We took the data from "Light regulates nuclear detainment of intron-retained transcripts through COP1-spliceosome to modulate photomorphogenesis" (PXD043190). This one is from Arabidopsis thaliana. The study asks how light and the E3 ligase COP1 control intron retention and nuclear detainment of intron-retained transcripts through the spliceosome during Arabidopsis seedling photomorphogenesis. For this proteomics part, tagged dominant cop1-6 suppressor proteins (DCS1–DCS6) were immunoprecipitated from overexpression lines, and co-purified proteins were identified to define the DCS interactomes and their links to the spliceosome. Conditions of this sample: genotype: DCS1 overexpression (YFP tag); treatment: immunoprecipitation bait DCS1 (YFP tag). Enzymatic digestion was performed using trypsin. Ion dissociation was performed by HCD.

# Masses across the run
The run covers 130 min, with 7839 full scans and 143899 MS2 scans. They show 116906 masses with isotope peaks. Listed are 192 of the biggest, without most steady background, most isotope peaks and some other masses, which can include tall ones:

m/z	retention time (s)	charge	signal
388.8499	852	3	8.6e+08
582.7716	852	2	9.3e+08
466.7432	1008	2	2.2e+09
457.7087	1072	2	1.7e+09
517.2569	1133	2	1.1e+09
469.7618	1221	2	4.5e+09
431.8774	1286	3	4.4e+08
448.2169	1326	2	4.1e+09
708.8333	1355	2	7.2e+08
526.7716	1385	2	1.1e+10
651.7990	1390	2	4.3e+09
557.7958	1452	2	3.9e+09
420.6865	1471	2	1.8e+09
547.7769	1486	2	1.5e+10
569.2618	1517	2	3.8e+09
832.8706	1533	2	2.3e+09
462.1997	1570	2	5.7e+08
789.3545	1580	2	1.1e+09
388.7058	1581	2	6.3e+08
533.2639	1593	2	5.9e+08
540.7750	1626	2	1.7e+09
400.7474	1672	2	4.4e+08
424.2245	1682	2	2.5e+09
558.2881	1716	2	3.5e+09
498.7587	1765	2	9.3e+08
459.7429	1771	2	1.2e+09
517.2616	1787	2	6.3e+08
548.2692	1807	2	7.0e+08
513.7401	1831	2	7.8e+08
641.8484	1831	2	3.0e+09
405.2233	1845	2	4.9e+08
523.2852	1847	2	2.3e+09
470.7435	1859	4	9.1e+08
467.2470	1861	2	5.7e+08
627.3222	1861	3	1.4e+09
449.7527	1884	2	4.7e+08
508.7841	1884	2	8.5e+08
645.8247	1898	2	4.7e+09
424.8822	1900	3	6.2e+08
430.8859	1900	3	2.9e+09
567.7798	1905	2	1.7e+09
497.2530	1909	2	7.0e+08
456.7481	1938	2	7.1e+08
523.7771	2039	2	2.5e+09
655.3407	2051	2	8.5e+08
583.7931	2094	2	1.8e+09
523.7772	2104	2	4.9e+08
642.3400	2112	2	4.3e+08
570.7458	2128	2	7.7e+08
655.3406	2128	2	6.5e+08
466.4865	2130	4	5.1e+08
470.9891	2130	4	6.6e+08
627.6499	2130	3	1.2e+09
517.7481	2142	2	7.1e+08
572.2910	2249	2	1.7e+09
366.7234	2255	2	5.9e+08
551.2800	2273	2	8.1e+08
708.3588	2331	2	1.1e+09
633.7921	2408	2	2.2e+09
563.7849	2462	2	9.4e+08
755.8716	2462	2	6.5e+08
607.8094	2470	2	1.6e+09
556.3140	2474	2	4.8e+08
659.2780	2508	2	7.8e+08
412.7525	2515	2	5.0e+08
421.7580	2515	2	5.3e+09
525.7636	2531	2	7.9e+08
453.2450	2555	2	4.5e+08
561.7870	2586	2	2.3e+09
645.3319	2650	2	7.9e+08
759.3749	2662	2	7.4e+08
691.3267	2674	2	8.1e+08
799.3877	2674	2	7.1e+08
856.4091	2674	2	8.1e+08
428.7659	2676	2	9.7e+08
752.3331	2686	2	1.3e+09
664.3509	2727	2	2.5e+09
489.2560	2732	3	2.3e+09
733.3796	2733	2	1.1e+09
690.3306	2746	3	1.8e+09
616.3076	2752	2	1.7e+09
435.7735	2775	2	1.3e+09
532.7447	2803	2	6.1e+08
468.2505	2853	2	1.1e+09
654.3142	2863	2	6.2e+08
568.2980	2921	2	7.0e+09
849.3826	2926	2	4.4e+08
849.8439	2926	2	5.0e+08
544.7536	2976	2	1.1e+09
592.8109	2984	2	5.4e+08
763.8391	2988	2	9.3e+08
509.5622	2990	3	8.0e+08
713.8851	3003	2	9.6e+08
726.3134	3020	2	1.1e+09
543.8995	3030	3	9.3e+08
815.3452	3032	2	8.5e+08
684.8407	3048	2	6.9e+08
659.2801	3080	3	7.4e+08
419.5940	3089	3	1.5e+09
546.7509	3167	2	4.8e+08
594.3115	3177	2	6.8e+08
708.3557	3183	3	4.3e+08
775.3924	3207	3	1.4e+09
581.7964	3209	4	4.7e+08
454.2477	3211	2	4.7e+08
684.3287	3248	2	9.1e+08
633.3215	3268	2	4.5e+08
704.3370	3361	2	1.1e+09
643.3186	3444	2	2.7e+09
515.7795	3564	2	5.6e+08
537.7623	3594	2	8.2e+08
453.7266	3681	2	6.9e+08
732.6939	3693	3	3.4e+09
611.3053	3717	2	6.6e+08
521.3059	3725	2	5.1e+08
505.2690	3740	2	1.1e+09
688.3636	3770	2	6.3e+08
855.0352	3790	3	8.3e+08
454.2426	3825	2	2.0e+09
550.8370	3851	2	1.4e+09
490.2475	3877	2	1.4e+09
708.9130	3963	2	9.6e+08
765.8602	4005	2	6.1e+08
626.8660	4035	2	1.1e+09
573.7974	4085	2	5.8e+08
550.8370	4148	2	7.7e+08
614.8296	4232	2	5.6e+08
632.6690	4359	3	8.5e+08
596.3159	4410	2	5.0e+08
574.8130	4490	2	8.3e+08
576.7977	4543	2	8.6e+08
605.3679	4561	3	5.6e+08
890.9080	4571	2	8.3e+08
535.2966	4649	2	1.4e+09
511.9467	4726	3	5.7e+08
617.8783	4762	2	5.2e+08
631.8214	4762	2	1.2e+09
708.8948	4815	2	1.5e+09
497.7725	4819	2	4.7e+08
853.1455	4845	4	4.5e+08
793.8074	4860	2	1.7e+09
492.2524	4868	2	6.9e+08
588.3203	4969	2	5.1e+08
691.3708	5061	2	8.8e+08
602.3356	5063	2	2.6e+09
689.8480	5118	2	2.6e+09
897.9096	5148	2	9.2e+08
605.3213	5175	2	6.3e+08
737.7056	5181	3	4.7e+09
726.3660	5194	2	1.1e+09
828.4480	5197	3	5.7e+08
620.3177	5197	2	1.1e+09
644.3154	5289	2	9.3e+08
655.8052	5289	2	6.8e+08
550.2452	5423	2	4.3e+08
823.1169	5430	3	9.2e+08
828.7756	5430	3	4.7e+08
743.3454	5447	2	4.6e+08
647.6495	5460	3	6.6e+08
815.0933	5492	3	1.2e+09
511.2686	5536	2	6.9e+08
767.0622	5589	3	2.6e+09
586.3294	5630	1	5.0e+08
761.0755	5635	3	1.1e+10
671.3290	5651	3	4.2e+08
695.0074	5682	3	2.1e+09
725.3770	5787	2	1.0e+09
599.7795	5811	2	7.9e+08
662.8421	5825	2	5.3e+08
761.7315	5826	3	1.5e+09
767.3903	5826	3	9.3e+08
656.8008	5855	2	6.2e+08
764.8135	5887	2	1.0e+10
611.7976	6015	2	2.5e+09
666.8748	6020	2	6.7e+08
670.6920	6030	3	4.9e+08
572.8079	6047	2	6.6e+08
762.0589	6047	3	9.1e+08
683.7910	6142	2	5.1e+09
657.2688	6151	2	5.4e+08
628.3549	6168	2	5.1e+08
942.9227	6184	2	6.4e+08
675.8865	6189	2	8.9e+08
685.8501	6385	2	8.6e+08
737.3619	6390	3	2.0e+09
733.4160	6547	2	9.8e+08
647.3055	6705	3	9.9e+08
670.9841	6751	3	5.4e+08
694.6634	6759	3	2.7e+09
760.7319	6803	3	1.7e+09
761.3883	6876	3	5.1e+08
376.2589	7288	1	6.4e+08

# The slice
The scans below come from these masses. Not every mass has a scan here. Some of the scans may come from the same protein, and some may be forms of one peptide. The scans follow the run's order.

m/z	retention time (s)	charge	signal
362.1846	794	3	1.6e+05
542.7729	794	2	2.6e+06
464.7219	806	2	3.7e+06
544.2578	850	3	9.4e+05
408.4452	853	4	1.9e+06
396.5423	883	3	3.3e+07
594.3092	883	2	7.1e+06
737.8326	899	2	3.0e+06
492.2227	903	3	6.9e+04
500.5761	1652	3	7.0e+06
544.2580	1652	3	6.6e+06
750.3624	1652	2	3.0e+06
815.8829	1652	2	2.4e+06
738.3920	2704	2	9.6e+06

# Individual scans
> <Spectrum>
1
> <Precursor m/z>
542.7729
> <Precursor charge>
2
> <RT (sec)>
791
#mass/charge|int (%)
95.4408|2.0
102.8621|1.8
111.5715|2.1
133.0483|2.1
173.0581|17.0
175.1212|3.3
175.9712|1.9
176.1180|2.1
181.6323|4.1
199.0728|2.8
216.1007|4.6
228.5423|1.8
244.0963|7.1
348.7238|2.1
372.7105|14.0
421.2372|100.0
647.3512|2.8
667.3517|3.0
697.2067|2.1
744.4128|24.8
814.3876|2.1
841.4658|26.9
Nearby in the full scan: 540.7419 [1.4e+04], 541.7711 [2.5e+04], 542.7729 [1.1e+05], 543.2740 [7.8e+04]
Fragment assignments: y1 +R = 175.1212; y5 = 647.3512; y6 +P = 744.4128; y6^2+ = 372.7105; y7 +P = 841.4658; y7^2+ = 421.2372; b2 +DG = 173.0581; b3 +A = 244.0963; a3 = 216.1007; int PPENTK = 667.3517
Call: DGAPPENTKR
Certainty: 0.98

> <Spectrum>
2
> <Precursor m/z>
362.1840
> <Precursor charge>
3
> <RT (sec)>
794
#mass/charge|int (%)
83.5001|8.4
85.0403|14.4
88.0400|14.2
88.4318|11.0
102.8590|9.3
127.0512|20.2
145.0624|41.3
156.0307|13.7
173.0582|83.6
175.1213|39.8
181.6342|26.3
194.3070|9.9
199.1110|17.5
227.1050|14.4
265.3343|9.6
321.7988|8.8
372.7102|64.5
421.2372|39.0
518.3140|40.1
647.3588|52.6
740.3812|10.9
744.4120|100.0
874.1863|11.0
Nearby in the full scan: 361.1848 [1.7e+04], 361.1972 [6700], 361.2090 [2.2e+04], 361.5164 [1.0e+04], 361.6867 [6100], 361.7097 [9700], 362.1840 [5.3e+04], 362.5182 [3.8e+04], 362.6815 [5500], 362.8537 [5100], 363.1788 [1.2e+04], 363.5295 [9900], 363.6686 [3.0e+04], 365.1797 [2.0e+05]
The same neutral mass as scan 1, at another charge and at about the same time. Recurring here: that scan's b2, y1, y5, y6, y6^2+ and y7^2+.
Fragment assignments: y1 +R = 175.1213; y4 +NTK = 518.3140; y5 +E = 647.3588; y6 +P = 744.4120; y6^2+ = 372.7102; y7^2+ +P = 421.2372; b2 +DG = 173.0582; a1 = 88.0400; a2 = 145.0624; int PE-CO = 199.1110; int PE = 227.1050
Call: DGAPPENTKR
Certainty: 0.99

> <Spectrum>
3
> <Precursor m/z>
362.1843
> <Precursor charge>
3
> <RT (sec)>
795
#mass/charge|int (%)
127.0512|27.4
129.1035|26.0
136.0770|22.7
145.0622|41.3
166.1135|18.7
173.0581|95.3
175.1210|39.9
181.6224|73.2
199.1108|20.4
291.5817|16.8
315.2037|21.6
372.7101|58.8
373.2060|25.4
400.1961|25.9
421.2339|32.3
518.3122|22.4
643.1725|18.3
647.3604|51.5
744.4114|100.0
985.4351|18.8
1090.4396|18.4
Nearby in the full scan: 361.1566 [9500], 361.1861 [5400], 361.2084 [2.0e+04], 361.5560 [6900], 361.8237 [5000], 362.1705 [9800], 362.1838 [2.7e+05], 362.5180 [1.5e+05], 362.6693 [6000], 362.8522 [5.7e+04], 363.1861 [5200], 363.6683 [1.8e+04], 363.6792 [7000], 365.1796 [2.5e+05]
The same neutral mass as scan 1, at another charge and at about the same time. The peaks in common include that scan's b2, y1, y5, y6, y6^2+ and y7^2+.
Fragment assignments: y1 +R = 175.1210; y4 +NTK = 518.3122; y5 +E = 647.3604; y6 +P = 744.4114; y6^2+ = 372.7101; y7^2+ +P = 421.2339; b2 +DG = 173.0581; a2 = 145.0622
Call: DGAPPENTKR
Certainty: 0.99

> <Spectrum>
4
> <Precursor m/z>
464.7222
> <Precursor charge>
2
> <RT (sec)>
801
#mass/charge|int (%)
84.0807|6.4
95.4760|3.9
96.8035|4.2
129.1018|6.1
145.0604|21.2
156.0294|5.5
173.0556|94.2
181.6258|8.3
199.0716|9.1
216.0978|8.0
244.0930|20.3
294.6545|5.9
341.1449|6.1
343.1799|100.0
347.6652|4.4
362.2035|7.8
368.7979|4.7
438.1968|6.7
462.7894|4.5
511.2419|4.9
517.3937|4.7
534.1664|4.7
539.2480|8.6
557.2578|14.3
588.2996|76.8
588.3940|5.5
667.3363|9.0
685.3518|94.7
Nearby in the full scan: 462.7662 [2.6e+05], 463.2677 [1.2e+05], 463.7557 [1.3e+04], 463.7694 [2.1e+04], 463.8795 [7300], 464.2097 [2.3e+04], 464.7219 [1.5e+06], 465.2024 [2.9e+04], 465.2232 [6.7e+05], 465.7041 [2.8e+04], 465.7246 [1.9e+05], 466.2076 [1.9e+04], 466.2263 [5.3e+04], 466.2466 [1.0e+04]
Against scan 2, the neutral mass is about 156.10 Da lighter. The peaks in common include that scan's b2. Shifted by that mass, divided by the ion's charge: scan 2's y4 to 362.2035 (y3 here), y6 to 588.2996 (y5 here), y6^2+ to 294.6545 (y5^2+ here), y7^2+ to 343.1799 (y6^2+ here).
Fragment assignments: y3 +NTK = 362.2035; y5 +PE = 588.2996; y5^2+ = 294.6545; y6 +P = 685.3518; y6^2+ = 343.1799; b2 +DG = 173.0556; b3 +A = 244.0930; b4 +P = 341.1449; b5 +P = 438.1968; y1-H2O = 129.1018; y6-H2O = 667.3363; a2 = 145.0604; a3 = 216.0978; int PPENT = 539.2480; K-NH3 immonium = 84.0807
Call: DGAPPENTK
Certainty: 0.98

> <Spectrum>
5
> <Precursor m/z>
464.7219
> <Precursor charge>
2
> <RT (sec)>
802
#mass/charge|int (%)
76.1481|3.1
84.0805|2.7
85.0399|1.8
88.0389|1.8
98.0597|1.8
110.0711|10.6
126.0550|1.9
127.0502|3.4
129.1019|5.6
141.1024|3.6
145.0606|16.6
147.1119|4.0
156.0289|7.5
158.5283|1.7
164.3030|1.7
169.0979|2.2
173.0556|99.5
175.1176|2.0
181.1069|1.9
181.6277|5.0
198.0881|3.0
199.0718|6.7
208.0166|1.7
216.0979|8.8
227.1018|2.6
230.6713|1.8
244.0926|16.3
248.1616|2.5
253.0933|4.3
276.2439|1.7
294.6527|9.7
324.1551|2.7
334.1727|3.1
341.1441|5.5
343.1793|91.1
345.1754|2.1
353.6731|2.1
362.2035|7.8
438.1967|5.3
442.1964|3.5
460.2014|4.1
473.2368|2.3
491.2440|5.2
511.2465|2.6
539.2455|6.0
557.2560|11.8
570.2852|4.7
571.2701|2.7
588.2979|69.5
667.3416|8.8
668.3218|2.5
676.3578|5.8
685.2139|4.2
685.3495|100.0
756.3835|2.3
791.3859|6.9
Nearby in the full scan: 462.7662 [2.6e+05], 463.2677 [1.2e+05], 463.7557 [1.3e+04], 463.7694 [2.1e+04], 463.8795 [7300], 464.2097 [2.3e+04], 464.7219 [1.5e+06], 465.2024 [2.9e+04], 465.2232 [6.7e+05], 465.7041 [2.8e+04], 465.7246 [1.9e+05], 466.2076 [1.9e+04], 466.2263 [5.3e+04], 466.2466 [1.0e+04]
The same precursor as scan 4 and at about the same time. The peaks in common include scan 4's b3, b4, b5, y3, y5, y5^2+, y6 and y6^2+.
Fragment assignments: y1 +K = 147.1119; y2 +T = 248.1616; y3 +N = 362.2035; y4 +E = 491.2440; y5 +P = 588.2979; y5^2+ = 294.6527; y6 +P = 685.3495; y6^2+ = 343.1793; y7 +A = 756.3835; b2 +DG = 173.0556; b3 +A = 244.0926; b4 +P = 341.1441; b5 +P = 438.1967; y1-H2O = 129.1019; y3-NH3 = 345.1754; y4-H2O = 473.2368; y5-H2O = 570.2852; y5-NH3 = 571.2701; y6-H2O = 667.3416; y6-NH3 = 668.3218; y6-H2O^2+ = 334.1727; a1 = 88.0389; a2 = 145.0606; a3 = 216.0979; int AP-CO = 141.1024; int AP = 169.0979; int PE = 227.1018; int PPE = 324.1551; int PPENT = 539.2455; K-NH3 immonium = 84.0805
Call: DGAPPENTK
Certainty: 0.99

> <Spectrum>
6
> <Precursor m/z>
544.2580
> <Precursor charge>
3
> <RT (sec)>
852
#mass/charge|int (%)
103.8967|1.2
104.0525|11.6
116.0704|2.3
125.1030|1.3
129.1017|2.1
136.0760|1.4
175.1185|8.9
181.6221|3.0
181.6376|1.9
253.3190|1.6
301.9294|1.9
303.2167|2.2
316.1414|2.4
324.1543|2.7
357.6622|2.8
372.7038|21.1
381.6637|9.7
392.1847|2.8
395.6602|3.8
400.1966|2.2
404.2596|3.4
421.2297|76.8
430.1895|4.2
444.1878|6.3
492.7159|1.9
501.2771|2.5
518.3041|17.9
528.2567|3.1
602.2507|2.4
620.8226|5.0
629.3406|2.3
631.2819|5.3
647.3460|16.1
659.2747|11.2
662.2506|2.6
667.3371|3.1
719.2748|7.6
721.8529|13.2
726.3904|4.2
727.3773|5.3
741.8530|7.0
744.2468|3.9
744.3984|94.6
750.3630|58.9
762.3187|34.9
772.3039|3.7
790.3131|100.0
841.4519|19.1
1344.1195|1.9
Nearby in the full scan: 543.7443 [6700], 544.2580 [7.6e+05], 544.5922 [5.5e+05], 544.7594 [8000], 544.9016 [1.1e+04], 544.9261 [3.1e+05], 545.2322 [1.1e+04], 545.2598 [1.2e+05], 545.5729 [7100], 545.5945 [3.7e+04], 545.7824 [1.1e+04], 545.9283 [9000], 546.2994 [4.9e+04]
Relative to scan 1, this peptide measures about 546.22 Da heavier. The peaks in common include scan 1's y1, y5, y6, y6^2+, y7 and y7^2+. Moved by the same mass: that scan's b2 to 719.2748 (b7 here), b3 to 790.3131 (b8 here).
Fragment assignments: y1 +R = 175.1185; y2 +K = 303.2167; y3 +T = 404.2596; y4 +N = 518.3041; y5 +E = 647.3460; y6 +P = 744.3984; y6^2+ = 372.7038; y7 +P = 841.4519; y7^2+ = 421.2297; y11^2+ = 620.8226; y13^2+ +SD = 721.8529; y14^2+ +G = 750.3630; b6 = 662.2506; b7 +G = 719.2748; b8 +A = 790.3131; b8^2+ = 395.6602; b9^2+ +P = 444.1878; b10^2+ +P = 492.7159; y4-NH3 = 501.2771; y5-H2O = 629.3406; y6-H2O = 726.3904; y6-NH3 = 727.3773; y14-NH3^2+ = 741.8530; b8-H2O = 772.3039; a8 = 762.3187; int PPE = 324.1543; int RDGA = 400.1966; int PPENTK = 667.3371; M immonium = 104.0525
Call: MGSDRDGAPPENTKR
Certainty: 0.99

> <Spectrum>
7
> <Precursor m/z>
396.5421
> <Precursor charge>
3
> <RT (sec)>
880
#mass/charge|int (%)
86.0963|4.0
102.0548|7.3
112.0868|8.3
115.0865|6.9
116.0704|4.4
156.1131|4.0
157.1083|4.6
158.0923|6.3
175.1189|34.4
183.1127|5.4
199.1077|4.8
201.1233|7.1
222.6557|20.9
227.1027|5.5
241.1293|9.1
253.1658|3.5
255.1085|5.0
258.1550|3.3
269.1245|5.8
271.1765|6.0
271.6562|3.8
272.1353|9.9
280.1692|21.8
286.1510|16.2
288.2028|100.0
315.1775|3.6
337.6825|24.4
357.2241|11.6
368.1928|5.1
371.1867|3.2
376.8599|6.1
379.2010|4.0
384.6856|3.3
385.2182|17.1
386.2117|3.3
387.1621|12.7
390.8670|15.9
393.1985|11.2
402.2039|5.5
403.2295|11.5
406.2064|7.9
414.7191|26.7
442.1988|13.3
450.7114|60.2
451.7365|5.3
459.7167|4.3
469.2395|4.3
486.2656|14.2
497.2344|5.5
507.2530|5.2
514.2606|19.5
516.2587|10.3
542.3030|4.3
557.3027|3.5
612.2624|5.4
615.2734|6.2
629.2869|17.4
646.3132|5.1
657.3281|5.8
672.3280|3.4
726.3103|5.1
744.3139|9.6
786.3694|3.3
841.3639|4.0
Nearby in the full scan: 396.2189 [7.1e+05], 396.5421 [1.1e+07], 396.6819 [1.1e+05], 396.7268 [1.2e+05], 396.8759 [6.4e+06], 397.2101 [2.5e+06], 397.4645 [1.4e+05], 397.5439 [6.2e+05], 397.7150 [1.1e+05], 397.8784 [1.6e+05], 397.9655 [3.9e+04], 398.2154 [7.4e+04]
Fragment assignments: y1 +R = 175.1189; y2 +I = 288.2028; y3 +D = 403.2295; y4^2+ +R = 280.1692; y5^2+ +D = 337.6825; y6^2+ +E = 402.2039; y7^2+ +V = 451.7365; y8^2+ +E = 516.2587; b2 +RE = 286.1510; b3 +V = 385.2182; b4 +E = 514.2606; b5 +D = 629.2869; b6^2+ +R = 393.1985; b7^2+ +D = 450.7114; b8^2+ +I = 507.2530; y1-H2O = 157.1083; y1-NH3 = 158.0923; y2-NH3 = 271.1765; y4-NH3 = 542.3030; y4-NH3^2+ = 271.6562; y5-NH3 = 657.3281; y6-NH3 = 786.3694; b2-NH3 = 269.1245; b3-NH3 = 368.1928; b4-NH3 = 497.2344; b5-NH3 = 612.2624; b6-NH3^2+ = 384.6856; b7-NH3^2+ = 442.1988; a2 = 258.1550; a3 = 357.2241; a4 = 486.2656; prec-NH3^3+ = 390.8670; int DR = 272.1353; int DRD = 387.1621; L/I immonium = 86.0963; E immonium = 102.0548; R-NH3 immonium = 112.0868
Call: REVEDRDIR
Certainty: 0.99

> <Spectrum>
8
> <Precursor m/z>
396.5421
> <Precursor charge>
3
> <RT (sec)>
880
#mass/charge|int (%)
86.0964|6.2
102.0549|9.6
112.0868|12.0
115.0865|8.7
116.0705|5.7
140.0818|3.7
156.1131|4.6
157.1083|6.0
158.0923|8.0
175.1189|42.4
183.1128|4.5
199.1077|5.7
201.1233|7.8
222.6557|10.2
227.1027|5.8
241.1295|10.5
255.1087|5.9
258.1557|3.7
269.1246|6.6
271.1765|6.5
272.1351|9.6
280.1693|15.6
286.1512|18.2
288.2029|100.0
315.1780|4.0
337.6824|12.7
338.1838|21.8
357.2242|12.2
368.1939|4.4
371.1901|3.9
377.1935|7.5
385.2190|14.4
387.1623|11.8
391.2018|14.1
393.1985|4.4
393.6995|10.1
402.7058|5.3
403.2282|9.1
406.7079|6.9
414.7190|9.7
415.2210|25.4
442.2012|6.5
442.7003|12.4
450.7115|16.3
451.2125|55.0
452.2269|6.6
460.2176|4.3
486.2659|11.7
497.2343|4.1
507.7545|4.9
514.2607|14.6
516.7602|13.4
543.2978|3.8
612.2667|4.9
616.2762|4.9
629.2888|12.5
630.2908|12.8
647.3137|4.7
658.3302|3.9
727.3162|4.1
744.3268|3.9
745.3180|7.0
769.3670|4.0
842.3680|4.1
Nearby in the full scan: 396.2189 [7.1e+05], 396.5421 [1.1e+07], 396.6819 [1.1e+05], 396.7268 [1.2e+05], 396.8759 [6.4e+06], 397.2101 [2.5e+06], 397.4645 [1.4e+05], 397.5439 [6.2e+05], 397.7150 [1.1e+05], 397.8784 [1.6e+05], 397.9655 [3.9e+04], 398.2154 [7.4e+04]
The same precursor as scan 7 and at about the same time. Shared peaks include scan 7's b5, b6^2+, b7^2+, y1, y2, y3, y4^2+ and y5^2+.
Fragment assignments: y1 +R = 175.1189; y2 +I = 288.2029; y3 +D = 403.2282; y4^2+ +R = 280.1693; y5^2+ +D = 337.6824; b2 +RE = 286.1512; b3 +V = 385.2190; b4 +E = 514.2607; b5 +D = 629.2888; b6^2+ +R = 393.1985; b7^2+ +D = 450.7115; y1-H2O = 157.1083; y1-NH3 = 158.0923; y2-NH3 = 271.1765; b2-NH3 = 269.1246; b3-NH3 = 368.1939; b4-NH3 = 497.2343; b5-NH3 = 612.2667; b7-NH3^2+ = 442.2012; a2 = 258.1557; a3 = 357.2242; a4 = 486.2659; int DR = 272.1351; int DRD = 387.1623; L/I immonium = 86.0964; E immonium = 102.0549; R-NH3 immonium = 112.0868
Call: REVEDRDIR
Certainty: 0.99

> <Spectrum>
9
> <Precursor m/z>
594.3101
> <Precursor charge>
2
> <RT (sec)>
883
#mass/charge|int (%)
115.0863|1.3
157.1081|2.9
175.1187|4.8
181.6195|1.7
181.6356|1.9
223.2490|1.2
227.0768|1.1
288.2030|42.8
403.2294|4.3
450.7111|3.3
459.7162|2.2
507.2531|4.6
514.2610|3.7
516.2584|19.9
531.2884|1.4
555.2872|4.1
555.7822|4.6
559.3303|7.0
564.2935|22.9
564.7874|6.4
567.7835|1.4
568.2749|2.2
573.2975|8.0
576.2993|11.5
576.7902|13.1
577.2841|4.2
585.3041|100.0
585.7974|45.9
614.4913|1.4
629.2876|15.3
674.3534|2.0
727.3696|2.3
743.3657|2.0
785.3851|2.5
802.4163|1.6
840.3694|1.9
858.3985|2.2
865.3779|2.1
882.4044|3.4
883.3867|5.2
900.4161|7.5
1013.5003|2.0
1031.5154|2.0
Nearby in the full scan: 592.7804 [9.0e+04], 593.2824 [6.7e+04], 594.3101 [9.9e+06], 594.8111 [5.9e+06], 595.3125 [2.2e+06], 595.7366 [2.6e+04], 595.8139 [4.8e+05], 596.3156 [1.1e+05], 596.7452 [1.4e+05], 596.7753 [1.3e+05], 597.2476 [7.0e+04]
Same neutral mass as scan 7, at another charge and at about the same time. Recurring here: that scan's b4, b5, b7^2+, b8^2+, y1, y2, y3 and y8^2+.
Fragment assignments: y1 +R = 175.1187; y2 +I = 288.2030; y3 +D = 403.2294; y4 +R = 559.3303; y5 +D = 674.3534; y8 +EVE = 1031.5154; y8^2+ = 516.2584; b4 = 514.2610; b5 +D = 629.2876; b6 +R = 785.3851; b7 +D = 900.4161; b7^2+ = 450.7111; b8 +I = 1013.5003; b8^2+ = 507.2531; y1-H2O = 157.1081; b7-H2O = 882.4044; b7-NH3 = 883.3867; prec-H2O^2+ = 585.3041; prec-NH3^2+ = 585.7974
Call: REVEDRDIR
Certainty: 0.99

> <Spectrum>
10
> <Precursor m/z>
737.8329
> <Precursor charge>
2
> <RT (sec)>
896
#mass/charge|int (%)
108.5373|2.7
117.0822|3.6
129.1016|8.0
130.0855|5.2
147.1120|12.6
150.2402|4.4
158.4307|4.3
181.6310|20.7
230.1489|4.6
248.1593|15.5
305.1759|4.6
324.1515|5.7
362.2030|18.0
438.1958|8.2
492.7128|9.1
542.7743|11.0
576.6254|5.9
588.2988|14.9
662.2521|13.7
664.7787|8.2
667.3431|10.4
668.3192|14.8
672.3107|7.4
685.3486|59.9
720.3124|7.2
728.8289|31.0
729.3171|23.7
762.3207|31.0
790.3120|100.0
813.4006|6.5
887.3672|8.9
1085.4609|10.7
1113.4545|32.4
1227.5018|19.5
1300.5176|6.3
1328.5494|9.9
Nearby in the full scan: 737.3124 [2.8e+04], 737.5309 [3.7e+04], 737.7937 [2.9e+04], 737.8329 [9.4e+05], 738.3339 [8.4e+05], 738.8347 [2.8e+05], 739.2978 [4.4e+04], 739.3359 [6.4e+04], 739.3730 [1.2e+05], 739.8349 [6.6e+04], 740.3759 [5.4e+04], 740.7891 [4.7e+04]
Against scan 6, this peptide measures about 156.10 Da lighter. Shared peaks include that scan's b6, b8 and b10^2+. Moved by the same mass: that scan's y2 to 147.1120 (y1 here), y3 to 248.1593 (y2 here), y4 to 362.2030 (y3 here), y6 to 588.2988 (y5 here), y7 to 685.3486 (y6 here).
Fragment assignments: y1 +K = 147.1120; y2 +T = 248.1593; y3 +N = 362.2030; y5 +PE = 588.2988; y6 +P = 685.3486; y8 +GA = 813.4006; y10^2+ +RD = 542.7743; y13^2+ +GSD = 672.3107; b6 = 662.2521; b8 +GA = 790.3120; b9 +P = 887.3672; b10^2+ +P = 492.7128; b11 +E = 1113.4545; b12 +N = 1227.5018; b13 +T = 1328.5494; b13^2+ = 664.7787; y1-H2O = 129.1016; y1-NH3 = 130.0855; y2-H2O = 230.1489; y6-H2O = 667.3431; y6-NH3 = 668.3192; a8 = 762.3207; a11 = 1085.4609; prec-H2O^2+ = 728.8289; prec-NH3^2+ = 729.3171; int PPE = 324.1515; int PPEN = 438.1958
Call: MGSDRDGAPPENTK
Certainty: 0.99

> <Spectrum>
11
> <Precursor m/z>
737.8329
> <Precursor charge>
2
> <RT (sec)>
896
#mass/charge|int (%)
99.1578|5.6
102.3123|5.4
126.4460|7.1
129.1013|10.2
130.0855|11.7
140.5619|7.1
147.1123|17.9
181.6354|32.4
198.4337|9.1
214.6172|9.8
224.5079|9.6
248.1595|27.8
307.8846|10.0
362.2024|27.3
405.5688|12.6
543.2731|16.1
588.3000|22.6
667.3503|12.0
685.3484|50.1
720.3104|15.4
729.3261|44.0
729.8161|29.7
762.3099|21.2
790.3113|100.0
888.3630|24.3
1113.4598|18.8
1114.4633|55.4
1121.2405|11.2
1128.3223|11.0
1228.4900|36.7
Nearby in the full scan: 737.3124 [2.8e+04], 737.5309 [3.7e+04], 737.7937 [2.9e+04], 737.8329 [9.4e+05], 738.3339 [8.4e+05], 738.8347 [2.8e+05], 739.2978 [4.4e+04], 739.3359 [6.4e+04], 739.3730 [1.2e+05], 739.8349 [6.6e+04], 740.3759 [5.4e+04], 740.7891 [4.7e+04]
Same precursor as scan 10 and at about the same time. Shared peaks include that scan's b8, b11, y1, y2, y3, y5 and y6.
Fragment assignments: y1 +K = 147.1123; y2 +T = 248.1595; y3 +N = 362.2024; y5 +PE = 588.3000; y6 +P = 685.3484; b8 = 790.3113; b11 +PPE = 1113.4598; y1-H2O = 129.1013; y1-NH3 = 130.0855
Call: MGSDRDGAPPENTK
Certainty: 0.90

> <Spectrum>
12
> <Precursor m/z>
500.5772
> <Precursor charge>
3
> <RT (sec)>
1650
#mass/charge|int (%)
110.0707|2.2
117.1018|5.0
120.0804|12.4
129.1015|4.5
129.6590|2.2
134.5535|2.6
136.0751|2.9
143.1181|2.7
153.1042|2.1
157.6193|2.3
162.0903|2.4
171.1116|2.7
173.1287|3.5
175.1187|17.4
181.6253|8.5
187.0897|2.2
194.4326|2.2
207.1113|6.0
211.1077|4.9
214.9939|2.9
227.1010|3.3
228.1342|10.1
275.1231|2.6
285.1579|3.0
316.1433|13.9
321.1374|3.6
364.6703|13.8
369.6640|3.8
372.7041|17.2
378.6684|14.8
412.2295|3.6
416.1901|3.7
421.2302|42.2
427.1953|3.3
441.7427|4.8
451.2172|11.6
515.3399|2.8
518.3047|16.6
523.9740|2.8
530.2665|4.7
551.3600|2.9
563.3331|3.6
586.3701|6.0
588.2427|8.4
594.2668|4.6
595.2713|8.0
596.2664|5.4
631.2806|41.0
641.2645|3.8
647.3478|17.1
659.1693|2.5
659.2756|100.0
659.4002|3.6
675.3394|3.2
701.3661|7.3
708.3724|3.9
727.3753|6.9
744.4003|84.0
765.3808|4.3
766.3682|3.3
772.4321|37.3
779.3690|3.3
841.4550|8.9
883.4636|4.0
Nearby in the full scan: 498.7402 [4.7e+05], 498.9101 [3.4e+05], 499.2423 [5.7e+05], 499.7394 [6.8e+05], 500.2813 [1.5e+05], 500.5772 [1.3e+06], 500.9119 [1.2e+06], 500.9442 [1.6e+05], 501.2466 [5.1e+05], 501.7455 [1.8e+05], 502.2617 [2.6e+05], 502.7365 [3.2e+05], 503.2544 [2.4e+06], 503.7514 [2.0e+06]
Relative to scan 6, the neutral mass is about 131.04 Da lighter. The peaks in common include that scan's y1, y4, y5, y6, y6^2+, y7 and y7^2+. Moved by the same mass, divided by the ion's charge: scan 6's b7 to 588.2427 (b6 here), b8 to 659.2756 (b7 here), b9^2+ to 378.6684 (b8^2+ here), b10^2+ to 427.1953 (b9^2+ here).
Fragment assignments: y1 +R = 175.1187; y4 +NTK = 518.3047; y5 +E = 647.3478; y6 +P = 744.4003; y6^2+ = 372.7041; y7 +P = 841.4550; y7^2+ = 421.2302; b4 = 416.1901; b6 +DG = 588.2427; b7 +A = 659.2756; b8^2+ +P = 378.6684; b9^2+ +P = 427.1953; y6-NH3 = 727.3753; y7-H2O^2+ = 412.2295; b7-H2O = 641.2645; b7-H2O^2+ = 321.1374; b8-H2O^2+ = 369.6640; a7 = 631.2806; int PE = 227.1010
Call: GSDRDGAPPENTKR
Certainty: 0.99

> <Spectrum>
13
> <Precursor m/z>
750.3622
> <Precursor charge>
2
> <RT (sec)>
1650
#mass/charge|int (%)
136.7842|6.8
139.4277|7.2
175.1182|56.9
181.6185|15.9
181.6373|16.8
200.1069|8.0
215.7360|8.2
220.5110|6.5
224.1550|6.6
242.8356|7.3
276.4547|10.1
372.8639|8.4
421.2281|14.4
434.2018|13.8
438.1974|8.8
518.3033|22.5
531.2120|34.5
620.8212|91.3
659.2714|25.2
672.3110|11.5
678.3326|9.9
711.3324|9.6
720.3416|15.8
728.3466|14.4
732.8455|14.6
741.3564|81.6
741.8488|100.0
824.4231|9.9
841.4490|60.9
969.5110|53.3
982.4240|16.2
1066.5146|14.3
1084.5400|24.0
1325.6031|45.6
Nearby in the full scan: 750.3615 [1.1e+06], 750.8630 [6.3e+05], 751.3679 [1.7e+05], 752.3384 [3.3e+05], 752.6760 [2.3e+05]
The same neutral mass as scan 12, in a different charge state and at about the same time. Recurring here: scan 12's b7, y1, y4, y7 and y7^2+.
Fragment assignments: y1 +R = 175.1182; y4 +NTK = 518.3033; y7 +PPE = 841.4490; y7^2+ = 421.2281; y9 +GA = 969.5110; y10 +D = 1084.5400; y11^2+ +R = 620.8212; y12^2+ +D = 678.3326; b5 = 531.2120; b7 +GA = 659.2714; b10 +PPE = 982.4240; b13 +NTK = 1325.6031; y7-NH3 = 824.4231; y10-H2O = 1066.5146; prec-H2O^2+ = 741.3564; prec-NH3^2+ = 741.8488; int PPEN = 438.1974
Call: GSDRDGAPPENTKR
Certainty: 0.99

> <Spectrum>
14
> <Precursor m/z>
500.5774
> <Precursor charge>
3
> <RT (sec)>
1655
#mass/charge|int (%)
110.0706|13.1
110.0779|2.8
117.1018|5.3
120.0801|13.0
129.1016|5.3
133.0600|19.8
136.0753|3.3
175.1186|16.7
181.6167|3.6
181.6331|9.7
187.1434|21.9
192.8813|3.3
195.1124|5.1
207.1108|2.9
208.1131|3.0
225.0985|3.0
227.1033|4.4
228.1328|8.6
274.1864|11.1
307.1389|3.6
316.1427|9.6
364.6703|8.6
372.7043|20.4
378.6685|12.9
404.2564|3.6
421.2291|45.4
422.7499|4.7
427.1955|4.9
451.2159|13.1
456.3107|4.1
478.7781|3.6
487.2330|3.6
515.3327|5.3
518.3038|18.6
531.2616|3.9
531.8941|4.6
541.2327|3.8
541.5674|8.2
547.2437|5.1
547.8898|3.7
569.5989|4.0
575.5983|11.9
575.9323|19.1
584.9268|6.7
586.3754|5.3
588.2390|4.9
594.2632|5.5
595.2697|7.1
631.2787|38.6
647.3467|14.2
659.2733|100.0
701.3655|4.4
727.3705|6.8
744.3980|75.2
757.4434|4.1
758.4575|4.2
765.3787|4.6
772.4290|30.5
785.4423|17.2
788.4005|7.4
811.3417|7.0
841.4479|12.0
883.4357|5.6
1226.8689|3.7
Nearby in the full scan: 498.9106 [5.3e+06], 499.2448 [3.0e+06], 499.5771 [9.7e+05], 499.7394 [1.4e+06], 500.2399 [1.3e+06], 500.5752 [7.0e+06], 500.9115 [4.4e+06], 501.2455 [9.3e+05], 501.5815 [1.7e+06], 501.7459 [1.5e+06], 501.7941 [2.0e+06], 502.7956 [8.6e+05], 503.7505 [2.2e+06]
The same neutral mass as scan 13, in a different charge state and at about the same time. Shared peaks include scan 13's b7, y1, y4, y7 and y7^2+.
Fragment assignments: y1 +R = 175.1186; y3 +TK = 404.2564; y4 +N = 518.3038; y5 +E = 647.3467; y6 +P = 744.3980; y6^2+ = 372.7043; y7 +P = 841.4479; y7^2+ = 421.2291; b6 = 588.2390; b7 +A = 659.2733; b8^2+ +P = 378.6685; b9^2+ +P = 427.1955; y6-NH3 = 727.3705; a7 = 631.2787; int PP = 195.1124; int PE = 227.1033
Call: GSDRDGAPPENTKR
Certainty: 0.99

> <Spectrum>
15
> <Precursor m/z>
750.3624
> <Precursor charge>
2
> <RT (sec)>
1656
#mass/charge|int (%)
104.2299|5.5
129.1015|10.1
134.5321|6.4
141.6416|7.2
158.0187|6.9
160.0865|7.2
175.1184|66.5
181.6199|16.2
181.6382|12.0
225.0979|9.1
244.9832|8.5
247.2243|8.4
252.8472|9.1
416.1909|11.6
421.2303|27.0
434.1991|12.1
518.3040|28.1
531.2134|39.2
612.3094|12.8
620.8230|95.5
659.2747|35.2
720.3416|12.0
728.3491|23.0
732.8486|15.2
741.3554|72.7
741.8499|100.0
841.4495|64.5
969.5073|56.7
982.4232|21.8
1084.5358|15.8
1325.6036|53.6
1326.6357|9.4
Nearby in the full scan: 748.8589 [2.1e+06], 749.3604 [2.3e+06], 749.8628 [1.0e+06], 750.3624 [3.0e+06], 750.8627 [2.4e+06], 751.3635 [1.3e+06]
Same neutral mass as scan 14, at another charge and at about the same time. Recurring here: that scan's b7, y1, y4, y7 and y7^2+.
Fragment assignments: y1 +R = 175.1184; y4 +NTK = 518.3040; y7 +PPE = 841.4495; y7^2+ = 421.2303; y9 +GA = 969.5073; y10 +D = 1084.5358; y11^2+ +R = 620.8230; b4 = 416.1909; b5 +D = 531.2134; b7 +GA = 659.2747; b10 +PPE = 982.4232; b13 +NTK = 1325.6036; y11-NH3^2+ = 612.3094; prec-H2O^2+ = 741.3554; prec-NH3^2+ = 741.8499
Call: GSDRDGAPPENTKR
Certainty: 0.90

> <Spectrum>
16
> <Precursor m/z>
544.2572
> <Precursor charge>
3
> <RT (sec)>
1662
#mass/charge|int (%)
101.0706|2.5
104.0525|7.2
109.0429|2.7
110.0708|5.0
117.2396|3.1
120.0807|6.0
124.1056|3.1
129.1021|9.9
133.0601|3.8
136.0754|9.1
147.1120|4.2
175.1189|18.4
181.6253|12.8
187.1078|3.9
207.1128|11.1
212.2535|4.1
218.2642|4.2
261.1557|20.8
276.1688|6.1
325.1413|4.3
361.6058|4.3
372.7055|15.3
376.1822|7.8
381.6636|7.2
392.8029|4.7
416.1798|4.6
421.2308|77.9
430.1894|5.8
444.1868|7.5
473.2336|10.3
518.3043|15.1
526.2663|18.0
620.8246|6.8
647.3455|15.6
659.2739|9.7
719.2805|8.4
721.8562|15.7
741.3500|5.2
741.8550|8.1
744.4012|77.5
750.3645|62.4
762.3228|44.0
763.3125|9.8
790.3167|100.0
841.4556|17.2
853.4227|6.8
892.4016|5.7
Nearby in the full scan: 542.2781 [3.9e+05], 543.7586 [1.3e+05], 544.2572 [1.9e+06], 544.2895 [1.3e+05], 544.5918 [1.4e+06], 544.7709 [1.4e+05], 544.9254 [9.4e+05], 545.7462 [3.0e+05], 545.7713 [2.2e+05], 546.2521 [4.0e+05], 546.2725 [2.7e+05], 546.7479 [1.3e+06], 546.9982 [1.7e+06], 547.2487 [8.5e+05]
Same precursor as scan 6, but 14 min later. The peaks in common include scan 6's y5, y6, y6^2+, y7, y7^2+, y11^2+, y13^2+ and y14^2+.
Fragment assignments: y1 +R = 175.1189; y4 +NTK = 518.3043; y5 +E = 647.3455; y6 +P = 744.4012; y6^2+ = 372.7055; y7 +P = 841.4556; y7^2+ = 421.2308; y11^2+ = 620.8246; y13^2+ +SD = 721.8562; y14^2+ +G = 750.3645; b7 = 719.2805; b8 +A = 790.3167; b9^2+ +P = 444.1868; y14-H2O^2+ = 741.3500; y14-NH3^2+ = 741.8550; a8 = 762.3228; int ENTK = 473.2336; M immonium = 104.0525
Call: MGSDRDGAPPENTKR
Certainty: 0.99

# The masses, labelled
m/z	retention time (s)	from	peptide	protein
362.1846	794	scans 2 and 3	DGAPPENTKR	MGN6.19
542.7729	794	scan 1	DGAPPENTKR	MGN6.19
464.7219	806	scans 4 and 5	DGAPPENTK	MGN6.19
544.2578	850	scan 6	MGSDRDGAPPENTKR	MGN6.19
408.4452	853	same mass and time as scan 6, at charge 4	MGSDRDGAPPENTKR	MGN6.19
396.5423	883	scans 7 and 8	REVEDRDIR	MGN6.19
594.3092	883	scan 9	REVEDRDIR	MGN6.19
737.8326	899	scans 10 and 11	MGSDRDGAPPENTK	MGN6.19
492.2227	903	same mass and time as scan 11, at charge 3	MGSDRDGAPPENTK	MGN6.19
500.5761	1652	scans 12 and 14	GSDRDGAPPENTKR	MGN6.19
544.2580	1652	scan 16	MGSDRDGAPPENTKR	MGN6.19
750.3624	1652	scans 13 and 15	GSDRDGAPPENTKR	MGN6.19
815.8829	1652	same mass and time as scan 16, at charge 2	MGSDRDGAPPENTKR	MGN6.19
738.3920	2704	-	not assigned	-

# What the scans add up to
- Scans 1, 2, 3, 4, 5, 6, 7, 8, 9, 10, 11, 12, 13, 14, 15 and 16: 6 peptides of Nucleic acid-binding protein (MGN6.19, F4JXC2). These scans cover residues 1-23 of its 351 residues.